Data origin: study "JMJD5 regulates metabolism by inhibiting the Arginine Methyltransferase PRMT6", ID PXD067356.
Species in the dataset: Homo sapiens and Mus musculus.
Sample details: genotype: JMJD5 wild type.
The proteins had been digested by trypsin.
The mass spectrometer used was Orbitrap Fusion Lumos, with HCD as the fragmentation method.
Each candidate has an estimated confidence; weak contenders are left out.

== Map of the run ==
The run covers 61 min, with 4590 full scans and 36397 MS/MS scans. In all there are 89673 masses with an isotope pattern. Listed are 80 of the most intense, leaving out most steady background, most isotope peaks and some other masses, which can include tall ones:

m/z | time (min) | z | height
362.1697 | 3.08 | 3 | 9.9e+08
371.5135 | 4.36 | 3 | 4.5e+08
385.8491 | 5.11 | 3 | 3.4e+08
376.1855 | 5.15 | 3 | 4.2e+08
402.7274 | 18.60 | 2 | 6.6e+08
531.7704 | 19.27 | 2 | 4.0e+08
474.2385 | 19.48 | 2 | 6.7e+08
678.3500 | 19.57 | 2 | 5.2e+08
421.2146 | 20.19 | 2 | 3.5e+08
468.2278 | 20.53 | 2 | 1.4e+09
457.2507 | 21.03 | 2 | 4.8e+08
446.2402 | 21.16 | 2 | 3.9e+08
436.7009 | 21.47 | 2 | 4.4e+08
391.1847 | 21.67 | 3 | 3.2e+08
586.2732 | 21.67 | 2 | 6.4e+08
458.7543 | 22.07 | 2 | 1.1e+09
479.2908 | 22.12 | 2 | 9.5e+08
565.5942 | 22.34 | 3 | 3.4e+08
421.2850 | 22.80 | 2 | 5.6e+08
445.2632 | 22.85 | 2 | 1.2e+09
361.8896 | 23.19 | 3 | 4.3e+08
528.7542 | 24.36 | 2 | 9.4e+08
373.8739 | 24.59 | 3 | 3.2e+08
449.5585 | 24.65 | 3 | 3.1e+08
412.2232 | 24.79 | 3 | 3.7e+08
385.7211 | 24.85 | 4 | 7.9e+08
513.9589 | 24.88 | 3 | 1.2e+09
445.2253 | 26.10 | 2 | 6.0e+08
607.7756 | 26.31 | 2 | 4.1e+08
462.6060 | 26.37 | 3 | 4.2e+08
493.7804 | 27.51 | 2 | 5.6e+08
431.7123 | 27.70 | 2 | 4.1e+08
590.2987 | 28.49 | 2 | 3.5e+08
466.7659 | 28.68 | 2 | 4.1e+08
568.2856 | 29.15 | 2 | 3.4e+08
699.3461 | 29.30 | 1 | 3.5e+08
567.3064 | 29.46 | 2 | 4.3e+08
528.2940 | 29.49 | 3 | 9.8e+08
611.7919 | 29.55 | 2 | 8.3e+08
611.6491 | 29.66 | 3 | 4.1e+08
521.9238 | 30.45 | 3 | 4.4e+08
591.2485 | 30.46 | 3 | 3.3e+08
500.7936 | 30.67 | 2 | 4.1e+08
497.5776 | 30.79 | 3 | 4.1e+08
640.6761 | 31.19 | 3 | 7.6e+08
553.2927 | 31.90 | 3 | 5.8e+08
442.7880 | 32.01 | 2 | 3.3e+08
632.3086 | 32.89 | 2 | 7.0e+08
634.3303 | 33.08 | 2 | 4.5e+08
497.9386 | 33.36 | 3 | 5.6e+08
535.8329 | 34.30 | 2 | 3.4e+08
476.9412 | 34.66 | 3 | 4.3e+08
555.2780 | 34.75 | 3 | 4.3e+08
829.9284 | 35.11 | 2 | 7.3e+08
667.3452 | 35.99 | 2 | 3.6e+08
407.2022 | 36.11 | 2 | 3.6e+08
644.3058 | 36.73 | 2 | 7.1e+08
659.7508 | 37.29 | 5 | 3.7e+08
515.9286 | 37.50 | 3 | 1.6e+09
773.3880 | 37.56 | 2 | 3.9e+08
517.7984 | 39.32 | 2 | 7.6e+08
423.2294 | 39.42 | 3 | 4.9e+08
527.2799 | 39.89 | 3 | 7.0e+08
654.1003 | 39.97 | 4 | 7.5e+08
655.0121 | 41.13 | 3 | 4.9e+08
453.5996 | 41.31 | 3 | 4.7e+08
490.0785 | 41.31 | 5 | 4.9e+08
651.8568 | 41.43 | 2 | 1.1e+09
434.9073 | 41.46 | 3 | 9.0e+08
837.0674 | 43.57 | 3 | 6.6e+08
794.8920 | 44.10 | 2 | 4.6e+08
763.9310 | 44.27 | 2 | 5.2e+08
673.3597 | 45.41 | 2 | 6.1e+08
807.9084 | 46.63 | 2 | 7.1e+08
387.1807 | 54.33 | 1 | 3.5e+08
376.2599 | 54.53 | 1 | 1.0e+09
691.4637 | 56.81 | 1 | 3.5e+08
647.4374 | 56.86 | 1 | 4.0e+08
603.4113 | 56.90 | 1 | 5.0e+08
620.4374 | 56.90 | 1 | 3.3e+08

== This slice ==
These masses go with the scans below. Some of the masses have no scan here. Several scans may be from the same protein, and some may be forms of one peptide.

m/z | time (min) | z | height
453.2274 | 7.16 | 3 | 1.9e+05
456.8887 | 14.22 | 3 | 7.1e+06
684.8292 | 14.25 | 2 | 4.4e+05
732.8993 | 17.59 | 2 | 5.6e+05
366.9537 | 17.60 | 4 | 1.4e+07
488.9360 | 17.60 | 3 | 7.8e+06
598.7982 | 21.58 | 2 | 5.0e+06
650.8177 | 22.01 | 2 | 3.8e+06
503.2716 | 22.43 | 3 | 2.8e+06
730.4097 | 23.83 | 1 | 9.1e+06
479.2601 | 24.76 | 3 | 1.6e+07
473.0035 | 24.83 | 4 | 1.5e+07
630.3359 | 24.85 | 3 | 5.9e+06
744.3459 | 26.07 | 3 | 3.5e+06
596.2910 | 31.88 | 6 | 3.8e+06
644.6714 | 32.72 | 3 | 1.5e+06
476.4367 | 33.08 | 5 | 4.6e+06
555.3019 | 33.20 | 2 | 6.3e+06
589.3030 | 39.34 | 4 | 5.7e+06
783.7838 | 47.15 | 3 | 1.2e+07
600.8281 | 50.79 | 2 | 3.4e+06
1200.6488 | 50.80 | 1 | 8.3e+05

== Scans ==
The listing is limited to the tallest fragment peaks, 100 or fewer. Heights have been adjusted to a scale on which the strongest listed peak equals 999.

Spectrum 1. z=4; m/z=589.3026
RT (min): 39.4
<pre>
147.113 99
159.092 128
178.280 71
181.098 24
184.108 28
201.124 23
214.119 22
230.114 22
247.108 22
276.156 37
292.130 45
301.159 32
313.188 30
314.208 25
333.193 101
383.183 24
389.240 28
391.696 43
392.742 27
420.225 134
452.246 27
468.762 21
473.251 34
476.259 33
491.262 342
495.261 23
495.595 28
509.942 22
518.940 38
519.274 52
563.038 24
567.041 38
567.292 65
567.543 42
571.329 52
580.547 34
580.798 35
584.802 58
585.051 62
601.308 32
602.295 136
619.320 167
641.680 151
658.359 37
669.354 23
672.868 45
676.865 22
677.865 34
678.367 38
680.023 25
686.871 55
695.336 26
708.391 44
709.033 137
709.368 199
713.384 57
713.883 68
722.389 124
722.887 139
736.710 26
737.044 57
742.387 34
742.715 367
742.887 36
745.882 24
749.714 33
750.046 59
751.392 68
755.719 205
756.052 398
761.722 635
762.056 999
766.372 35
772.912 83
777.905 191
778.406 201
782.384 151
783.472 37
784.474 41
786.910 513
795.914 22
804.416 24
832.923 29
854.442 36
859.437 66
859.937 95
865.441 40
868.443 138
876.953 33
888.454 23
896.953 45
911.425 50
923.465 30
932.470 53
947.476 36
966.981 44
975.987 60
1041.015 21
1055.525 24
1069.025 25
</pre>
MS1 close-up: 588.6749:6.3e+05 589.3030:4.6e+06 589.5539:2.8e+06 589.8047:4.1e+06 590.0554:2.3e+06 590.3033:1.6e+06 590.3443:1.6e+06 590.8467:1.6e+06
Potential peptides:
1) AGTSDLPRRLGTFAEYQASWK	almost certain
Protein: Protein Shroom2 (SHROOM2, Q13796)
Assignments:
* 762.056 = y20^3 13C
* 761.722 = y20^3
* 786.910 = b15^2
* 742.715 = y19^3
* 491.262 = y4
* 778.406 = b15-H2O^2 13C
* 709.368 = y18^3 13C
* 777.905 = b15-H2O^2
* 619.320 = y5
* 641.680 = y16^3
* 782.384 = y6
* 722.887 = b14^2 13C
* 868.443 = b16^2
* 709.033 = y18^3
* 602.295 = y5-NH3
* 420.225 = y3
* 159.092 = immonium W
* 722.389 = b14^2
* 333.193 = y2
* 147.113 = y1
* 859.937 = b16-NH3^2
* 713.883 = b14-NH3^2
* 859.437 = b16-H2O^2
* 585.051 = precursor-NH3^4
* 584.802 = precursor-H2O^4
* 713.384 = b14-H2O^2
* 686.871 = b13^2
* 932.470 = b17^2
* 911.425 = y7
* 292.130 = internal-YQ
* 896.953 = y15-NH3^2
* 391.696 = y6^2
* 678.367 = b13-H2O^2 13C
* 677.865 = b13-H2O^2
* 473.251 = y4-H2O
* 301.159 = y5-H2O^2
* 601.308 = y5-H2O
* 923.465 = b17-H2O^2
* 680.023 = y17^3
* 383.183 = y6-NH3^2
* 230.114 = b3

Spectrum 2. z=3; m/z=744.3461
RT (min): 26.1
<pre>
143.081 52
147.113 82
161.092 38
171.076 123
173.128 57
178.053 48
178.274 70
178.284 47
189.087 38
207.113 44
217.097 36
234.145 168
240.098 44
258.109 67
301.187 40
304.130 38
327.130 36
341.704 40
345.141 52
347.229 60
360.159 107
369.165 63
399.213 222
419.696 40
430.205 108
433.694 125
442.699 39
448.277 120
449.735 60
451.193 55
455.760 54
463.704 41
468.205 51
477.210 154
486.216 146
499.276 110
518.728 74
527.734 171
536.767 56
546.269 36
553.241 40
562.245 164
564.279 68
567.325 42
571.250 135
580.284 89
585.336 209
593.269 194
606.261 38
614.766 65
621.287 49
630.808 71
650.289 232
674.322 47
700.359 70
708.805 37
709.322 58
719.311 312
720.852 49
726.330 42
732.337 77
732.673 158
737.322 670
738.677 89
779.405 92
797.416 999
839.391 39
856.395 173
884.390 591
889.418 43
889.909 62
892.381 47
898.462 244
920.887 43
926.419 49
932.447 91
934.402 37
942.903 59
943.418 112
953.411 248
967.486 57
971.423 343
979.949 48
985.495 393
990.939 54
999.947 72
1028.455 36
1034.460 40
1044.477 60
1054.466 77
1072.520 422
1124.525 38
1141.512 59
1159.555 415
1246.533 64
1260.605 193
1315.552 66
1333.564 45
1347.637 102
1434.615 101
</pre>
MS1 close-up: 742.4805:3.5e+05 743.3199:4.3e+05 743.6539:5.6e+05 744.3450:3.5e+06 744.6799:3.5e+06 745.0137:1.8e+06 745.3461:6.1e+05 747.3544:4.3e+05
Potential peptides:
1) RDSAYGSFSTSSSTPDHTLSK	almost certain
Protein: Protein Shroom2 (SHROOM2, Q13796)
Assignments:
* 797.416 = y7
* 737.322 = b7
* 884.390 = b8
* 1072.520 = y10
* 1159.555 = y11
* 985.495 = y9
* 971.423 = b9
* 719.311 = b7-H2O
* 953.411 = b9-H2O
* 898.462 = y8
* 650.289 = b6
* 399.213 = y7^2
* 585.336 = y5
* 593.269 = b5
* 1260.605 = y12
* 856.395 = a8
* 527.734 = b10-H2O^2
* 234.145 = y2
* 477.210 = b9-H2O^2
* 486.216 = b9^2
* 571.250 = b11-H2O^2
* 433.694 = b8-H2O^2
* 171.076 = internal-ST-H2O
* 448.277 = y4
* 430.205 = b4
* 360.159 = b7-H2O^2
* 1347.637 = y13
* 1434.615 = b14
* 779.405 = y7-H2O
* 738.677 = precursor-NH3^3
* 580.284 = y11^2
* 147.113 = y1
* 1054.466 = b10-H2O
* 630.808 = y12^2
* 700.359 = y6
* 564.279 = internal-PDHTL
* 1315.552 = b13-H2O
* 614.766 = b12-H2O^2
* 1246.533 = b12
* 369.165 = b7^2
* 347.229 = y3
* 449.735 = y8^2
* 942.903 = b18^2
* 709.322 = a7
* 967.486 = y9-H2O
* 536.767 = y10^2
* 451.193 = internal-TPDH
* 990.939 = b19-NH3^2
* 674.322 = y13^2
* 892.381 = b17^2
* 1333.564 = b13
* 567.325 = y5-H2O
* 442.699 = b8^2
* 161.092 = internal-ST-CO
* 189.087 = internal-ST
* 708.805 = b14-H2O^2

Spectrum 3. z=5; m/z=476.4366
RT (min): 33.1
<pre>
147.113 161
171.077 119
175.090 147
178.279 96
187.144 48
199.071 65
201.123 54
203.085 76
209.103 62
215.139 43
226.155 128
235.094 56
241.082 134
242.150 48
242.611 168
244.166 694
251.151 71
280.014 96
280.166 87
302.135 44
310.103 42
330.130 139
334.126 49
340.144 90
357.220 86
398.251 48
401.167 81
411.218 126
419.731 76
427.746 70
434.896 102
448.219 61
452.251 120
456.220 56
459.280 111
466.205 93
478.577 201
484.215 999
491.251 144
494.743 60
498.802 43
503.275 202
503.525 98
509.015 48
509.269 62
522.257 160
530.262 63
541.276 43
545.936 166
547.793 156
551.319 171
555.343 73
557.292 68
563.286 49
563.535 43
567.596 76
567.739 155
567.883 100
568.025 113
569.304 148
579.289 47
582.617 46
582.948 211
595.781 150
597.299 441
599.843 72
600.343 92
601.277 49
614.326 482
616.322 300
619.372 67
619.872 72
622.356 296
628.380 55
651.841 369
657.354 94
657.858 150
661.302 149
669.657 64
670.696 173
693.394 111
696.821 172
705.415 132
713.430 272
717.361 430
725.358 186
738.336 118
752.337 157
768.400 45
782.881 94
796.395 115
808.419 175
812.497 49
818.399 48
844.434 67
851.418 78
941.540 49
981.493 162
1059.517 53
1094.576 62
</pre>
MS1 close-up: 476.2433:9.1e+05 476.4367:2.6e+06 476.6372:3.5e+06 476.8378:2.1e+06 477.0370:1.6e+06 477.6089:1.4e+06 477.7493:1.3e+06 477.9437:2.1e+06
Potential peptides:
1) ESERLQAMMAHLHMRPSEPK	almost certain
Protein: Forkhead box protein P4 (FOXP4, Q8IVH2)
Assignments:
* 484.215 = b4-H2O
* 244.166 = y2
* 597.299 = b5-H2O
* 717.361 = y12^2
* 651.841 = y11^2
* 616.322 = y10^2
* 478.577 = y12^3
* 725.358 = b6-H2O
* 242.611 = b4-H2O^2
* 545.936 = y14^3
* 981.493 = y8
* 147.113 = y1
* 522.257 = y13^3
* 547.793 = y9^2
* 175.090 = internal-AM-CO
* 491.251 = y8^2
* 226.155 = y2-H2O
* 411.218 = y10^3
* 796.395 = b7-H2O
* 434.896 = y11^3
* 782.881 = y13^2
* 340.144 = internal-MAH
* 203.085 = internal-AM
* 251.151 = internal-HL
* 557.292 = y5
* 844.434 = y7
* 199.071 = b2-H2O
* 209.103 = internal-AH
* 1094.576 = y9
* 334.126 = internal-AMM
* 818.399 = y14^2
* 242.150 = internal-LQ
* 398.251 = internal-RLQ

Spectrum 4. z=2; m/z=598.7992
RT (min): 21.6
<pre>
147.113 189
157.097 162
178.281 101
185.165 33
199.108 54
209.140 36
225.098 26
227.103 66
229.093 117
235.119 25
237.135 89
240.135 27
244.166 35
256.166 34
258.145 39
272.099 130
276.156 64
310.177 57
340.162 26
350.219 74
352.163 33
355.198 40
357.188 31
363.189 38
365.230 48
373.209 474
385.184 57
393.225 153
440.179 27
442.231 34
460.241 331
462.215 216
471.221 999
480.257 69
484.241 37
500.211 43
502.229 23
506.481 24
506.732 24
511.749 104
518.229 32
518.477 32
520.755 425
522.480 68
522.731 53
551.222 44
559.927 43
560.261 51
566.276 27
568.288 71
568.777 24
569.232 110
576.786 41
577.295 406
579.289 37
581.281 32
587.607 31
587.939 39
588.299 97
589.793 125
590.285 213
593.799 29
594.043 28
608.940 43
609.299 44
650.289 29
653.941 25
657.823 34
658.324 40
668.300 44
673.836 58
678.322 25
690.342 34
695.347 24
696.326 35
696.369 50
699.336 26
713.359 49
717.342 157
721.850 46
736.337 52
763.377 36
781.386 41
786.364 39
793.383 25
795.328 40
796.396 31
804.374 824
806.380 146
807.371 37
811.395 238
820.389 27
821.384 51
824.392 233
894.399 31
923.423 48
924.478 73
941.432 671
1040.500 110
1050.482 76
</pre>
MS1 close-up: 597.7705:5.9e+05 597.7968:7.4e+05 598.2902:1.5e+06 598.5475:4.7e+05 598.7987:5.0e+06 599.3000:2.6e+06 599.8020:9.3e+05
Potential peptides:
1) (carb)-IVHSESQPEK	highly likely
Protein: Protein Shroom2 (SHROOM2, Q13796)
Assignments:
* 471.221 = y8^2
* 804.374 = y7
* 941.432 = y8
* 373.209 = y3
* 520.755 = y9^2
* 824.392 = b7
* 462.215 = y8-H2O^2
* 590.285 = precursor-NH3^2
* 147.113 = y1
* 157.097 = b1
* 717.342 = y6
* 393.225 = b3
* 806.380 = b7-H2O
* 589.793 = precursor-H2O^2
* 1040.500 = y9
* 511.749 = y9-H2O^2
* 588.299 = y5
* 237.135 = internal-VH
* 1050.482 = b9
* 480.257 = b4
* 227.103 = internal-PE
* 276.156 = y2
* 199.108 = internal-PE-CO
* 923.423 = y8-H2O
* 365.230 = a3
* 609.299 = b5
* 355.198 = y3-H2O
* 258.145 = y2-H2O
* 786.364 = y7-H2O
* 807.371 = b7-NH3
* 484.241 = y4-NH3
* 209.140 = internal-VH-CO
* 696.326 = b6
* 256.166 = b2
* 796.396 = a7
* 225.098 = internal-HS
* 699.336 = y6-H2O
* 678.322 = b6-H2O

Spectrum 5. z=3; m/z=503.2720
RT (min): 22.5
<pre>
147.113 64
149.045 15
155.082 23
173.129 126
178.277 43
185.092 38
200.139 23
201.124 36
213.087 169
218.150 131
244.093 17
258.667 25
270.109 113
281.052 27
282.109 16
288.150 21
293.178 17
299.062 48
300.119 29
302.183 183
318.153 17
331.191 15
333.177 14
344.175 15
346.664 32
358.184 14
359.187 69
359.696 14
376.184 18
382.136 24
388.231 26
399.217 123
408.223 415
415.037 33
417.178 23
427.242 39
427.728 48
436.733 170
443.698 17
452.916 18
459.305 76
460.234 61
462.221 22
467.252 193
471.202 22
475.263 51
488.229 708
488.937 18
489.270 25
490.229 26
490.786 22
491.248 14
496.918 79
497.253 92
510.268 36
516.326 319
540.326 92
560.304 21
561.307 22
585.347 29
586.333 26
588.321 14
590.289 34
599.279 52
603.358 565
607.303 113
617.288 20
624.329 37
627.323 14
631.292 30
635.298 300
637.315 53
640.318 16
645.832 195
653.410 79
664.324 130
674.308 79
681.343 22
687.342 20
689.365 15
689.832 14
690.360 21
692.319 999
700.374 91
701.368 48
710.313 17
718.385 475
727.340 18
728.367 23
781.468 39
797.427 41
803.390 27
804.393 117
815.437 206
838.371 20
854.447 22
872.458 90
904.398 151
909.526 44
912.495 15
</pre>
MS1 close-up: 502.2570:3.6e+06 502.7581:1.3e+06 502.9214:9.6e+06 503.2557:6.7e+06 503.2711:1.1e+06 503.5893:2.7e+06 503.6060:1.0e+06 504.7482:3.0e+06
Potential peptides: no confident match

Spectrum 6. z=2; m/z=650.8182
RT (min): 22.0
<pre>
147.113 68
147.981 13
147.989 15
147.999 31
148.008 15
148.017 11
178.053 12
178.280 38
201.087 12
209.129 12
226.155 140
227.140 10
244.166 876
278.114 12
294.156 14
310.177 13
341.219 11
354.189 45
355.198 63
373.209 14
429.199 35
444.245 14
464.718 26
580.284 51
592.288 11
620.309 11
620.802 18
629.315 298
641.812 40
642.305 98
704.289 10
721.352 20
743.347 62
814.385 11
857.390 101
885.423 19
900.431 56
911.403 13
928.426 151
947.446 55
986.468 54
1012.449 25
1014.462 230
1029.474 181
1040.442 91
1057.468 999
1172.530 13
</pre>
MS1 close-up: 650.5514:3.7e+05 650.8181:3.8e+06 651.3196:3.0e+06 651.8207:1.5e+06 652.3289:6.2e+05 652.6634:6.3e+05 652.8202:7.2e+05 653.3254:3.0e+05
Potential peptides:
1) (carb)-GPRPEYNAEPK	highly likely
Protein: Protein Shroom2 (SHROOM2, Q13796)
Assignments:
* 1057.468 = b9
* 244.166 = y2
* 1029.474 = a9
* 928.426 = b8
* 226.155 = y2-H2O
* 857.390 = b7
* 642.305 = precursor-NH3^2
* 1040.442 = b9-NH3
* 147.113 = y1
* 355.198 = y3-H2O
* 743.347 = b6
* 900.431 = a8
* 947.446 = y8
* 580.284 = b5
* 354.189 = b3
* 641.812 = precursor-H2O^2
* 429.199 = b7^2
* 464.718 = b8^2
* 721.352 = y6
* 373.209 = y3
* 444.245 = y4
* 911.403 = b8-NH3
* 278.114 = internal-YN
* 201.087 = internal-AE
* 592.288 = y10-NH3^2
* 704.289 = internal-PEYNAE
* 227.140 = y2-NH3

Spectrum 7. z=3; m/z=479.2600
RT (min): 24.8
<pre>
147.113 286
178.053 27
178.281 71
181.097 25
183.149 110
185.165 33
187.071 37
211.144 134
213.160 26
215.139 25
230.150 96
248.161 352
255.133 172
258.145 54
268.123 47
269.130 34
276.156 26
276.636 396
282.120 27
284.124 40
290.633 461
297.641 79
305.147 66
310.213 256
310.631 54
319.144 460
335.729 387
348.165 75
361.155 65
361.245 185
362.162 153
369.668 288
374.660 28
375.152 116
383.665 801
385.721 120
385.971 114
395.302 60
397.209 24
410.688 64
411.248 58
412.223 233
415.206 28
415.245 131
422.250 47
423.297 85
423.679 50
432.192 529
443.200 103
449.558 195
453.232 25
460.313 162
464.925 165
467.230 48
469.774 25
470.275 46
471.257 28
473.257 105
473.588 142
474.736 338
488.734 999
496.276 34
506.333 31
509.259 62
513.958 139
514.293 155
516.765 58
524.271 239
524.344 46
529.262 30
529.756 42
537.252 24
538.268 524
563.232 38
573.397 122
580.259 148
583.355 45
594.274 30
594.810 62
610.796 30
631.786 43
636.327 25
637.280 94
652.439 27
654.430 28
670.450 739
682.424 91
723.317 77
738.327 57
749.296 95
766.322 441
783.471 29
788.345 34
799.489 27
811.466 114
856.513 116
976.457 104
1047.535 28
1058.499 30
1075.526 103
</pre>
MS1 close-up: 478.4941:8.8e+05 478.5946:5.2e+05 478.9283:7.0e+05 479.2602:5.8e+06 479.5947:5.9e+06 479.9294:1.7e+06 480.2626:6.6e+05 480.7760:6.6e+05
Potential peptides:
1) (carb)-GGREHGEPLVITK	about even
Protein: Protein Shroom2 (SHROOM2, Q13796), if the peptide is right
Assignments:
* 488.734 = b9^2
* 383.665 = b7^2
* 670.450 = y6
* 432.192 = b8^2
* 538.268 = b10^2
* 290.633 = b5^2
* 319.144 = b6^2
* 766.322 = b7
* 335.729 = y6^2
* 248.161 = y2
* 147.113 = y1
* 310.213 = internal-PLV
* 361.245 = y3
* 460.313 = y4
* 580.259 = b5
* 473.588 = precursor-NH3^3
* 211.144 = internal-PL
* 573.397 = y5
* 375.152 = b7-NH3^2
* 856.513 = y8
* 183.149 = internal-PL-CO
* 473.257 = precursor-H2O^3
* 976.457 = b9
* 443.200 = b4
* 1075.526 = b10
* 230.150 = y2-H2O
* 749.296 = b7-NH3
* 637.280 = b6
* 423.297 = internal-PLVI
* 594.810 = b11^2
* 738.327 = a7
* 310.631 = b6-NH3^2
* 423.679 = b8-NH3^2
* 524.344 = internal-PLVIT
* 529.756 = b10-NH3^2
* 284.124 = internal-GEP
* 563.232 = b5-NH3
* 187.071 = internal-GE
* 185.165 = internal-LV-CO
* 529.262 = b10-H2O^2
* 1058.499 = b10-NH3
* 374.660 = b7-H2O^2
* 1047.535 = a10
* 415.206 = a4
* 282.120 = b5-NH3^2
* 799.489 = y7
* 652.439 = y6-H2O
* 213.160 = internal-LV
* 215.139 = internal-IT
* 636.327 = b12-H2O^2
* 397.209 = internal-GEPL

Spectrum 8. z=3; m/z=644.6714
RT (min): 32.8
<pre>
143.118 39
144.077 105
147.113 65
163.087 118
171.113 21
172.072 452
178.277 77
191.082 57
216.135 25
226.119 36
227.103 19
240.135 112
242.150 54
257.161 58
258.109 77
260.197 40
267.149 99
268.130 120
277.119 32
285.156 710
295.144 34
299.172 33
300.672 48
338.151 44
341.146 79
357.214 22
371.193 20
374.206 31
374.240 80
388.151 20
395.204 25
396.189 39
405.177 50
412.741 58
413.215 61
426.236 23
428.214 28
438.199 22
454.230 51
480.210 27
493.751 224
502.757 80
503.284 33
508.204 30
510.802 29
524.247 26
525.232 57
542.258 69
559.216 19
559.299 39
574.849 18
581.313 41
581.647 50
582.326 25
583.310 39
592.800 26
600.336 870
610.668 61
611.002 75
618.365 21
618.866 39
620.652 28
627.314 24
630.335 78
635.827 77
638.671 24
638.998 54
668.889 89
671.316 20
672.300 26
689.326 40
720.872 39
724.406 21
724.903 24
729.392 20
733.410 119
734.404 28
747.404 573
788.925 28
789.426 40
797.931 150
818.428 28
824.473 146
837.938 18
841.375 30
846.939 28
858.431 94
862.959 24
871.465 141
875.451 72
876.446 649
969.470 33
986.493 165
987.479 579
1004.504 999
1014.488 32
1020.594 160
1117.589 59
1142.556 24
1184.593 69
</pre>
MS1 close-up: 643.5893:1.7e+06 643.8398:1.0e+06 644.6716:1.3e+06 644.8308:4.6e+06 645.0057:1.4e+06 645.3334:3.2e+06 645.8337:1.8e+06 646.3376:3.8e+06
Potential peptides:
1) (carb)-FFEETSKPVPQRPAQK	highly likely
Protein: Protein Shroom2 (SHROOM2, Q13796)
Assignments:
* 1020.594 = y9
* 797.931 = y14^2
* 824.473 = y7
* 871.465 = y15^2
* 733.410 = y13^2
* 163.087 = a1
* 668.889 = y12^2
* 147.113 = y1
* 257.161 = y2-H2O
* 412.741 = y7^2
* 191.082 = b1
* 638.998 = precursor-NH3^3
* 581.647 = y15^3 13C
* 338.151 = b2
* 581.313 = y15^3
* 789.426 = y14-NH3^2
* 510.802 = y9^2
* 788.925 = y14-H2O^2
* 724.903 = y13-NH3^2
* 862.959 = y15-NH3^2
* 638.671 = precursor-H2O^3
* 426.236 = y4-NH3
* 618.365 = y11^2
* 724.406 = y13-H2O^2
* 574.849 = y10^2

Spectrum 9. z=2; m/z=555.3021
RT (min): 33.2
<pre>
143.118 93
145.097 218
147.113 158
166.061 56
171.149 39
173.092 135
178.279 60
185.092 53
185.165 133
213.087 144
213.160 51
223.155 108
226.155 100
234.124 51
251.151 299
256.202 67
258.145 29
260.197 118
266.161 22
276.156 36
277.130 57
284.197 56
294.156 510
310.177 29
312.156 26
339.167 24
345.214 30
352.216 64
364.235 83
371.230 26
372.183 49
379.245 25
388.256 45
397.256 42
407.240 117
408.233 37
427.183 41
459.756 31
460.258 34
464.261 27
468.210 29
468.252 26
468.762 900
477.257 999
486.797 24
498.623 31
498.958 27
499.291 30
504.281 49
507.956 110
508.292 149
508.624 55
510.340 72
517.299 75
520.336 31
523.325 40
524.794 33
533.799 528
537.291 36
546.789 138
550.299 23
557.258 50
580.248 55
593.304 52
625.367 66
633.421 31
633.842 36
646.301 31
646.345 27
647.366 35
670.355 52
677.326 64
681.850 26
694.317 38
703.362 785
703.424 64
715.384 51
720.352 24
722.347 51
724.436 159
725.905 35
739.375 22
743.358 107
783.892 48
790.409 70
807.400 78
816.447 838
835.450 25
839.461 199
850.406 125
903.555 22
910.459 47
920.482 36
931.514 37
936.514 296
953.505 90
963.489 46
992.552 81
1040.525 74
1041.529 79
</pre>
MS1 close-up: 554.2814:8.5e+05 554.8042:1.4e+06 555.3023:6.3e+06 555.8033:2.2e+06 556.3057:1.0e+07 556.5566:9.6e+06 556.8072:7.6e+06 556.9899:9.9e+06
Potential peptides:
1) (carb)-IHLGEEQLK	highly likely
Protein: Protein Shroom2 (SHROOM2, Q13796)
Assignments:
* 477.257 = y8^2
* 816.447 = y7
* 703.362 = y6
* 294.156 = b2
* 251.151 = internal-HL
* 147.113 = y1
* 546.789 = precursor-NH3^2
* 850.406 = b7
* 260.197 = y2
* 407.240 = b3
* 223.155 = internal-HL-CO
* 953.505 = y8
* 517.299 = y4
* 593.304 = b5
* 722.347 = b6
* 963.489 = b8
* 388.256 = y3
* 499.291 = y4-H2O
* 646.345 = y5
* 464.261 = b4
* 468.252 = y8-H2O^2
* 371.230 = y3-NH3
* 379.245 = a3
* 266.161 = a2

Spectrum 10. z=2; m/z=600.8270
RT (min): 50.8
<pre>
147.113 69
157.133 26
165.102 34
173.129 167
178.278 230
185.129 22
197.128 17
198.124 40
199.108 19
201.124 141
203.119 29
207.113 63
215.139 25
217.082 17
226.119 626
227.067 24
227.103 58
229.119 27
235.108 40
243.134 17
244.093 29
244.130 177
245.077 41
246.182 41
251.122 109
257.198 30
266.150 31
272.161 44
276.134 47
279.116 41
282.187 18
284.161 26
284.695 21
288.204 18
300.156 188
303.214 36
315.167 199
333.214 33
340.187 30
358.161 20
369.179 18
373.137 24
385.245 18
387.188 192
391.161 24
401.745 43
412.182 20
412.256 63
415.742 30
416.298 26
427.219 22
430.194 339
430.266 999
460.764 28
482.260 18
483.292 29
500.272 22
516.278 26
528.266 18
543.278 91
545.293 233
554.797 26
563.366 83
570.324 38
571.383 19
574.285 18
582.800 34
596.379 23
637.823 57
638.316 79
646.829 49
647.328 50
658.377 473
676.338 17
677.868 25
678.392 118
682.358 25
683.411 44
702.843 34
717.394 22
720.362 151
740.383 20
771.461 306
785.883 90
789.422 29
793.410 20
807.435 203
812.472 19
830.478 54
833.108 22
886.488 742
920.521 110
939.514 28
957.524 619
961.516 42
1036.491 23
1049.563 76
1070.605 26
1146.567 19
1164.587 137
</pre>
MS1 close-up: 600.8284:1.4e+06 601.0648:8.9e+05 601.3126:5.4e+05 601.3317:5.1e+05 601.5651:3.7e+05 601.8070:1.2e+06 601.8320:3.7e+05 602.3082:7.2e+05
Potential peptides:
1) (carb)-SLADILDPSVK	highly likely
Protein: Protein Shroom2 (SHROOM2, Q13796)
Assignments:
* 430.266 = y4
* 886.488 = y8
* 226.119 = b2-H2O
* 957.524 = y9
* 658.377 = y6
* 430.194 = b4
* 771.461 = y7
* 545.293 = y5
* 315.167 = b3
* 300.156 = internal-LAD
* 244.130 = b2
* 201.124 = internal-DI-CO
* 543.278 = b5
* 147.113 = y1
* 412.256 = y4-H2O
* 246.182 = y2
* 333.214 = y3
* 266.150 = internal-PSV-H2O
* 939.514 = y9-H2O
* 229.119 = internal-DI
* 284.161 = internal-PSV
* 157.133 = internal-LA-CO
* 1070.605 = y10
* 185.129 = internal-LA
* 412.182 = b4-H2O
* 528.266 = y5-NH3

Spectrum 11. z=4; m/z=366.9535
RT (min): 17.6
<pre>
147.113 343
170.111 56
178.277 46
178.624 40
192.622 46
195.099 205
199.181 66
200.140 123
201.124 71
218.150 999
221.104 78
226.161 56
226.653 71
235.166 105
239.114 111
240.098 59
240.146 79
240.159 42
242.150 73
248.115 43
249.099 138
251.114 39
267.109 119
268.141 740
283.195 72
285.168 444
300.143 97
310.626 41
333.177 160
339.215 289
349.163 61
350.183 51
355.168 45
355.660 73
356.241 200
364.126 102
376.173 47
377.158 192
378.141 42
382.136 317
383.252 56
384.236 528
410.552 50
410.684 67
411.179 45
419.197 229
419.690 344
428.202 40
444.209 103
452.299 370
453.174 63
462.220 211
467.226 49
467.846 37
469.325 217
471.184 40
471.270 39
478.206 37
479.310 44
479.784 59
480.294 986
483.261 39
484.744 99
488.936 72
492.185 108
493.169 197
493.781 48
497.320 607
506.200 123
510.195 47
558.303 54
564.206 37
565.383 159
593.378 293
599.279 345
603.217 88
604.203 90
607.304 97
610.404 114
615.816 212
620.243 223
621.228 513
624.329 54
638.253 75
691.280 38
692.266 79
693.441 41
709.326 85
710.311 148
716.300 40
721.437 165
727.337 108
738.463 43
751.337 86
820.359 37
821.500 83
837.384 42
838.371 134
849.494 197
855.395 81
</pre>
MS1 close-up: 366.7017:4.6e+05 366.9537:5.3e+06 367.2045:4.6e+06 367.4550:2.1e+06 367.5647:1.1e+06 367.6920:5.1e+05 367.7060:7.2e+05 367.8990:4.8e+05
Potential peptides:
1) QRVLIQQHEDAK	almost certain
Protein: Protein Shroom2 (SHROOM2, Q13796)
Assignments:
* 218.150 = y2
* 480.294 = b4-NH3
* 268.141 = b2-NH3
* 497.320 = b4
* 384.236 = b3
* 285.168 = b2
* 599.279 = y5
* 419.690 = y7-NH3^2
* 147.113 = y1
* 382.136 = internal-HED
* 593.378 = b5-NH3
* 419.197 = y7-H2O^2
* 469.325 = a4
* 615.816 = b10-NH3^2
* 462.220 = y4
* 356.241 = a3
* 849.494 = b7-NH3
* 721.437 = b6-NH3
* 333.177 = y3
* 710.311 = y6-NH3
* 249.099 = internal-HE-H2O
* 838.371 = y7-NH3
* 200.140 = y2-H2O
* 267.109 = internal-HE
* 610.404 = b5
* 239.114 = internal-HE-CO
* 727.337 = y6
* 444.209 = y4-H2O
* 364.126 = internal-HED-H2O
* 484.744 = y8^2
* 300.143 = y5^2
* 709.326 = y6-H2O
* 855.395 = y7
* 242.150 = internal-IQ
* 355.660 = y6-NH3^2
* 488.936 = precursor^3
* 201.124 = y2-NH3
* 453.174 = internal-HEDA
* 624.329 = b10^2
* 558.303 = b9-NH3^2
* 493.781 = b8-NH3^2
* 510.195 = internal-QHED
* 192.622 = b3^2
* 355.168 = y6-H2O^2
* 479.310 = b4-H2O
* 738.463 = b6
* 837.384 = y7-H2O
* 240.159 = b4-H2O^2
* 428.202 = y7^2

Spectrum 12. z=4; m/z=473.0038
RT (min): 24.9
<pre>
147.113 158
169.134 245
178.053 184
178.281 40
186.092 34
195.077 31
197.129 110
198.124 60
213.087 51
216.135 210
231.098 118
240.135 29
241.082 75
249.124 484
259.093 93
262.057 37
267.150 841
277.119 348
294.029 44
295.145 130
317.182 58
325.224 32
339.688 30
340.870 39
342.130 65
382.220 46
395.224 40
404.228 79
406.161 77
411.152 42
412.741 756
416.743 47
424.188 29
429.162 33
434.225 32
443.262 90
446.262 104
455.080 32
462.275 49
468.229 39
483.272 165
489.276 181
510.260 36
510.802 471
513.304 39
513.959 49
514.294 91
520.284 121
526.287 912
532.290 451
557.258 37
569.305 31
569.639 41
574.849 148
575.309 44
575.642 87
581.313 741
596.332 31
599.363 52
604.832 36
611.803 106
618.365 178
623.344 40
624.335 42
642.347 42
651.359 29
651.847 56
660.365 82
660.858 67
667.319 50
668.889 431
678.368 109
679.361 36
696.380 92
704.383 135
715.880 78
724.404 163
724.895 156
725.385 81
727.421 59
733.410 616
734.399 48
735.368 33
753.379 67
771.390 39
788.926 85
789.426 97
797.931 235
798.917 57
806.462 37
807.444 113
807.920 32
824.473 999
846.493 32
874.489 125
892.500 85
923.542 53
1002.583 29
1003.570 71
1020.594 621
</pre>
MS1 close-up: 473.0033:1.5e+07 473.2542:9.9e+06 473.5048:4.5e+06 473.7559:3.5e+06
Against scan 8, this peptide measures about 43.01 Da lighter. Recurring here: that scan's y9, y9^2, y10^2, y11^2, y12^2, y13^2, y14^2 and y15^3. Shifted by that mass: that scan's b2 to 295.145.
Potential peptides:
1) FFEETSKPVPQRPAQK	almost certain
Protein: Protein Shroom2 (SHROOM2, Q13796)
Assignments:
* 824.473 = y7
* 267.150 = a2
* 412.741 = y7^2
* 581.313 = y15^3
* 1020.594 = y9
* 733.410 = y13^2
* 249.124 = internal-FE-CO
* 510.802 = y9^2
* 532.290 = y14^3
* 668.889 = y12^2
* 277.119 = internal-FE
* 169.134 = internal-PV-CO
* 797.931 = y14^2
* 216.135 = internal-SK
* 489.276 = y13^3
* 618.365 = y11^2
* 724.404 = y13-H2O^2
* 147.113 = y1
* 724.895 = y13-NH3^2
* 574.849 = y10^2
* 295.145 = b2
* 231.098 = internal-ET
* 807.444 = y7-NH3
* 197.129 = internal-PV
* 678.368 = internal-PQRPAQ
* 446.262 = y12^3
* 789.426 = y14-NH3^2
* 259.093 = internal-EE
* 443.262 = y4
* 788.926 = y14-H2O^2
* 404.228 = y7-NH3^2
* 406.161 = internal-FEE
* 241.082 = internal-EE-H2O
* 1003.570 = y9-NH3
* 198.124 = internal-SK-H2O
* 727.421 = y6
* 317.182 = internal-TSK
* 798.917 = b14-H2O^2
* 923.542 = y8
* 599.363 = y5
* 213.087 = internal-ET-H2O
* 462.275 = y8^2
* 382.220 = internal-PQR
* 340.870 = y9^3
* 325.224 = internal-KPV
* 807.920 = b14^2
* 424.188 = b3

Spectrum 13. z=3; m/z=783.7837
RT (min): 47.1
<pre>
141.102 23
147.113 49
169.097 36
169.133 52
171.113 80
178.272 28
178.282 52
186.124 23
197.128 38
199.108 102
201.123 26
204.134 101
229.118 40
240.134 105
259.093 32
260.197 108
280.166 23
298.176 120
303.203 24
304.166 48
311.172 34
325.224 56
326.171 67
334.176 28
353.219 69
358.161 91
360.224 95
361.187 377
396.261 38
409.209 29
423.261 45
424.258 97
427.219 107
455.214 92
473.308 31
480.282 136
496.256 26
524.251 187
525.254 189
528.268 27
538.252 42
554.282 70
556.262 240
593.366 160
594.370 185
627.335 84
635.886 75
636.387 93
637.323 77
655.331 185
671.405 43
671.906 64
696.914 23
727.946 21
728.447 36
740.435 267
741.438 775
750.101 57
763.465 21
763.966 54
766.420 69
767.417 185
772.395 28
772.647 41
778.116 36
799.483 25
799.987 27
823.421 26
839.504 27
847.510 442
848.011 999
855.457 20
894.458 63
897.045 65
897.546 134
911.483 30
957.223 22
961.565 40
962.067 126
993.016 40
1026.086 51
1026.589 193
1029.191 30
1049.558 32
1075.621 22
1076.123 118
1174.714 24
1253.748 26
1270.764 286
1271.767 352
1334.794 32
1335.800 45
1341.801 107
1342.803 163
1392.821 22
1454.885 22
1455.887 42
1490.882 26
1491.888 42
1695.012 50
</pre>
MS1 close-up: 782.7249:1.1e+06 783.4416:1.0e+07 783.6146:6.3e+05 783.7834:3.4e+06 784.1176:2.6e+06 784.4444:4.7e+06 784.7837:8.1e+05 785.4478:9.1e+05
Potential peptides: unidentified
A peptide near this m/z would explain some peaks: TPVEEVPAAIAPFQGRVLIGVGK (3+, m/z 783.45): y1 147.113, b2 199.108, y2 204.134, b3 298.176, y3 303.203, y4 360.224, b4 427.219, y5 473.308, b5 556.262, b6 655.331, b8 823.421, b9 894.458, y12 1270.764, y13 1341.801, y14 1454.885

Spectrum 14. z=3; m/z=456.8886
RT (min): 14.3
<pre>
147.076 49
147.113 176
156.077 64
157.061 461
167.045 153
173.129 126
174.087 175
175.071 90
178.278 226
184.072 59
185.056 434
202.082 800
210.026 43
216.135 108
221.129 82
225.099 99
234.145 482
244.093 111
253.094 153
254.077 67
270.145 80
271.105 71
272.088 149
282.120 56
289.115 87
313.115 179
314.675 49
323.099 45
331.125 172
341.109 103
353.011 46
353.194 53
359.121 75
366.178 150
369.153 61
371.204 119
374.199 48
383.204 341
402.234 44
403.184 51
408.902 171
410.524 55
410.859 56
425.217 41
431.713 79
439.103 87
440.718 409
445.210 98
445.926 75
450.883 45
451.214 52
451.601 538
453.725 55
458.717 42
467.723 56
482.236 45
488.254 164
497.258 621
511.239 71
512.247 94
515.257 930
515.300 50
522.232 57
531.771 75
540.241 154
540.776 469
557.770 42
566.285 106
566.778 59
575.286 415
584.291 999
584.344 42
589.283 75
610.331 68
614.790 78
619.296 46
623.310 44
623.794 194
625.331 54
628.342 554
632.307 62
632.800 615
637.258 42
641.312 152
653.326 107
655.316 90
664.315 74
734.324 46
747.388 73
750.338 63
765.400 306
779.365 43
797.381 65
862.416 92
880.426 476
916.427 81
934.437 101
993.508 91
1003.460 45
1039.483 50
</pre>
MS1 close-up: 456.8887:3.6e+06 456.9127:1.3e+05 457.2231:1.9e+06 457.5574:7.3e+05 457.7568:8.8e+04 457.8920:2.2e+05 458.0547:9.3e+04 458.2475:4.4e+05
Potential peptides:
1) SNSSIDHLGSHSK	almost certain
Protein: Protein Shroom2 (SHROOM2, Q13796)
Assignments:
* 584.291 = y11^2
* 515.257 = y5
* 202.082 = b2
* 497.258 = y9^2
* 632.800 = y12-NH3^2
* 628.342 = y6
* 234.145 = y2
* 880.426 = y8
* 540.776 = y10^2
* 157.061 = internal-SS-H2O
* 185.056 = b2-NH3
* 575.286 = y11-H2O^2
* 440.718 = y8^2
* 383.204 = y7^2
* 765.400 = y7
* 147.113 = y1
* 174.087 = a2
* 488.254 = y9-H2O^2
* 253.094 = internal-DH
* 641.312 = y12^2
* 366.178 = internal-IDH
* 272.088 = b3-NH3
* 371.204 = y3
* 216.135 = y2-H2O
* 225.099 = internal-SH
* 862.416 = y8-H2O
* 993.508 = y9
* 175.071 = internal-SS
* 289.115 = b3
* 431.713 = y8-H2O^2
* 531.771 = y10-H2O^2
* 359.121 = b4-NH3
* 747.388 = y7-H2O
* 271.105 = b3-H2O
* 610.331 = y6-H2O
* 632.307 = y12-H2O^2
* 369.153 = internal-GSHS
* 184.072 = b2-H2O
* 282.120 = internal-GSH
* 353.194 = y3-H2O
* 451.214 = precursor-NH3^3
* 403.184 = internal-SSID
* 314.675 = y6^2
* 147.076 = internal-SS-CO
* 374.199 = y7-H2O^2
* 450.883 = precursor-H2O^3

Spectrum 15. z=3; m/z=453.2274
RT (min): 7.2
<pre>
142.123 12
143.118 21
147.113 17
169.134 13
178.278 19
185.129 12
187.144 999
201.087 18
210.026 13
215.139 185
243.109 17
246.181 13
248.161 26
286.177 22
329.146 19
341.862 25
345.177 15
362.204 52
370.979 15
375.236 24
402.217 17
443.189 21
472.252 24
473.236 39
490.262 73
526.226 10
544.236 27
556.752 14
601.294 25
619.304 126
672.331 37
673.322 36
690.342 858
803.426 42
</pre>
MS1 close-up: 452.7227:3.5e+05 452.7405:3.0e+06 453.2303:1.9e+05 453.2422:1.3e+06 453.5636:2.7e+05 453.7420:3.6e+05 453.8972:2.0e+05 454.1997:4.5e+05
Potential peptides:
1) RKAPDADDQDVK	highly likely
Protein: Zinc finger protein 830 (ZNF830, Q96NB3)
Assignments:
* 601.294 = y11^2
* 147.113 = y1
* 556.752 = b10^2
* 246.181 = y2
Likely also present: TLAEQNTK (2+, m/z 452.74): b2 215.139, y2 248.161, b3 286.177, y3 362.204, y4 490.262, y5 619.304, y6 690.342, y7 803.426

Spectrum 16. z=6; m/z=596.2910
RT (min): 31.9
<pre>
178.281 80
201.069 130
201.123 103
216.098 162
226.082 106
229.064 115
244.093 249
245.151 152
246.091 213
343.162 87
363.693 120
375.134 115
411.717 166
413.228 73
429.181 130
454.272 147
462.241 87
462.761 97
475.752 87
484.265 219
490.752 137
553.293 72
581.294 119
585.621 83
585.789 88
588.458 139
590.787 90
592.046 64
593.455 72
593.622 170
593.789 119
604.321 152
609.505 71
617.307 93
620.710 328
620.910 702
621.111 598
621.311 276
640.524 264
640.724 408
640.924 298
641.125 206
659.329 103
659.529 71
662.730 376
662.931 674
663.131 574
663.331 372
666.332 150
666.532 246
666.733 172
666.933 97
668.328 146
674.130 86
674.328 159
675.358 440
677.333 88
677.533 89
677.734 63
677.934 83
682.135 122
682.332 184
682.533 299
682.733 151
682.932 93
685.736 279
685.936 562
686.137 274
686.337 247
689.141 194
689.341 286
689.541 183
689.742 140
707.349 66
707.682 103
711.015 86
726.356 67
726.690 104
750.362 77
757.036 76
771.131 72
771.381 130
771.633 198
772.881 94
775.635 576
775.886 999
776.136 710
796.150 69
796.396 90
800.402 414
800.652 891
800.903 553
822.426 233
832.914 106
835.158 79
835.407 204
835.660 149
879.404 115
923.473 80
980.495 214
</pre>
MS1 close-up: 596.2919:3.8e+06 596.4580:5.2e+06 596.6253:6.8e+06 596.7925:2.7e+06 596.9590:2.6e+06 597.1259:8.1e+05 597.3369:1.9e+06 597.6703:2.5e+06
Potential peptides:
1) MNEVGLTRGYSPHQHPRTSEDTVGTFADRWK	highly likely
Protein: Protein Shroom2 (SHROOM2, Q13796)
Assignments:
* 675.358 = y5
* 822.426 = y6
* 980.495 = y8
* 246.091 = b2
* 593.622 = precursor-NH3^6 13C
* 411.717 = y6^2
* 604.321 = y4
* 245.151 = y3^2
* 668.328 = y17^3
* 490.752 = y8^2
* 593.789 = precursor-NH3^6 13C2
* 229.064 = b2-NH3
* 375.134 = b3
* 462.241 = y7^2
* 711.015 = y18^3
* 923.473 = y7
* 593.455 = precursor-NH3^6

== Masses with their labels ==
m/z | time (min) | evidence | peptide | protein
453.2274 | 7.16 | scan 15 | RKAPDADDQDVK | ZNF830
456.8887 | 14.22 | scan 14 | SNSSIDHLGSHSK | SHROOM2
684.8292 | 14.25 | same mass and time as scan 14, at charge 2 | SNSSIDHLGSHSK | SHROOM2
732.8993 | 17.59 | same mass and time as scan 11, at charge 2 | QRVLIQQHEDAK | SHROOM2
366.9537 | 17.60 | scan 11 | QRVLIQQHEDAK | SHROOM2
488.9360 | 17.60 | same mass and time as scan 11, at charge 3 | QRVLIQQHEDAK | SHROOM2
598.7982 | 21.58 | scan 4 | (carb)-IVHSESQPEK | SHROOM2
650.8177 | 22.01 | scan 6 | (carb)-GPRPEYNAEPK | SHROOM2
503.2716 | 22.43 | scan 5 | not assigned | -
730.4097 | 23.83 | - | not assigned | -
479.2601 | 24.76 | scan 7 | (carb)-GGREHGEPLVITK (uncertain) | SHROOM2, if the peptide is right
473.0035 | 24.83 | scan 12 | FFEETSKPVPQRPAQK | SHROOM2
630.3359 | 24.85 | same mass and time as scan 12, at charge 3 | FFEETSKPVPQRPAQK | SHROOM2
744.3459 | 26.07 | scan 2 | RDSAYGSFSTSSSTPDHTLSK | SHROOM2
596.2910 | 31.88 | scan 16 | MNEVGLTRGYSPHQHPRTSEDTVGTFADRWK | SHROOM2
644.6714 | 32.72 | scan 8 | (carb)-FFEETSKPVPQRPAQK | SHROOM2
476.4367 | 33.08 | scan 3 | ESERLQAMMAHLHMRPSEPK | FOXP4
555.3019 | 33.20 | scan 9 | (carb)-IHLGEEQLK | SHROOM2
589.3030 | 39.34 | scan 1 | AGTSDLPRRLGTFAEYQASWK | SHROOM2
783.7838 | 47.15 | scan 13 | not assigned | -
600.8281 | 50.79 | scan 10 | (carb)-SLADILDPSVK | SHROOM2
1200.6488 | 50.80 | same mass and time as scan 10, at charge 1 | (carb)-SLADILDPSVK | SHROOM2

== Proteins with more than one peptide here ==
- Scans 1, 2, 4, 6, 8, 9, 10, 11, 12, 14 and 16: 10 peptides of Protein Shroom2 (SHROOM2, Q13796). These scans cover residues 193-226, 279-289, 769-815, 861-881, 1214-1223, 1329-1339, 1535-1546 and 1596-1604 of its 1616 residues. Scan 7 may belong here too.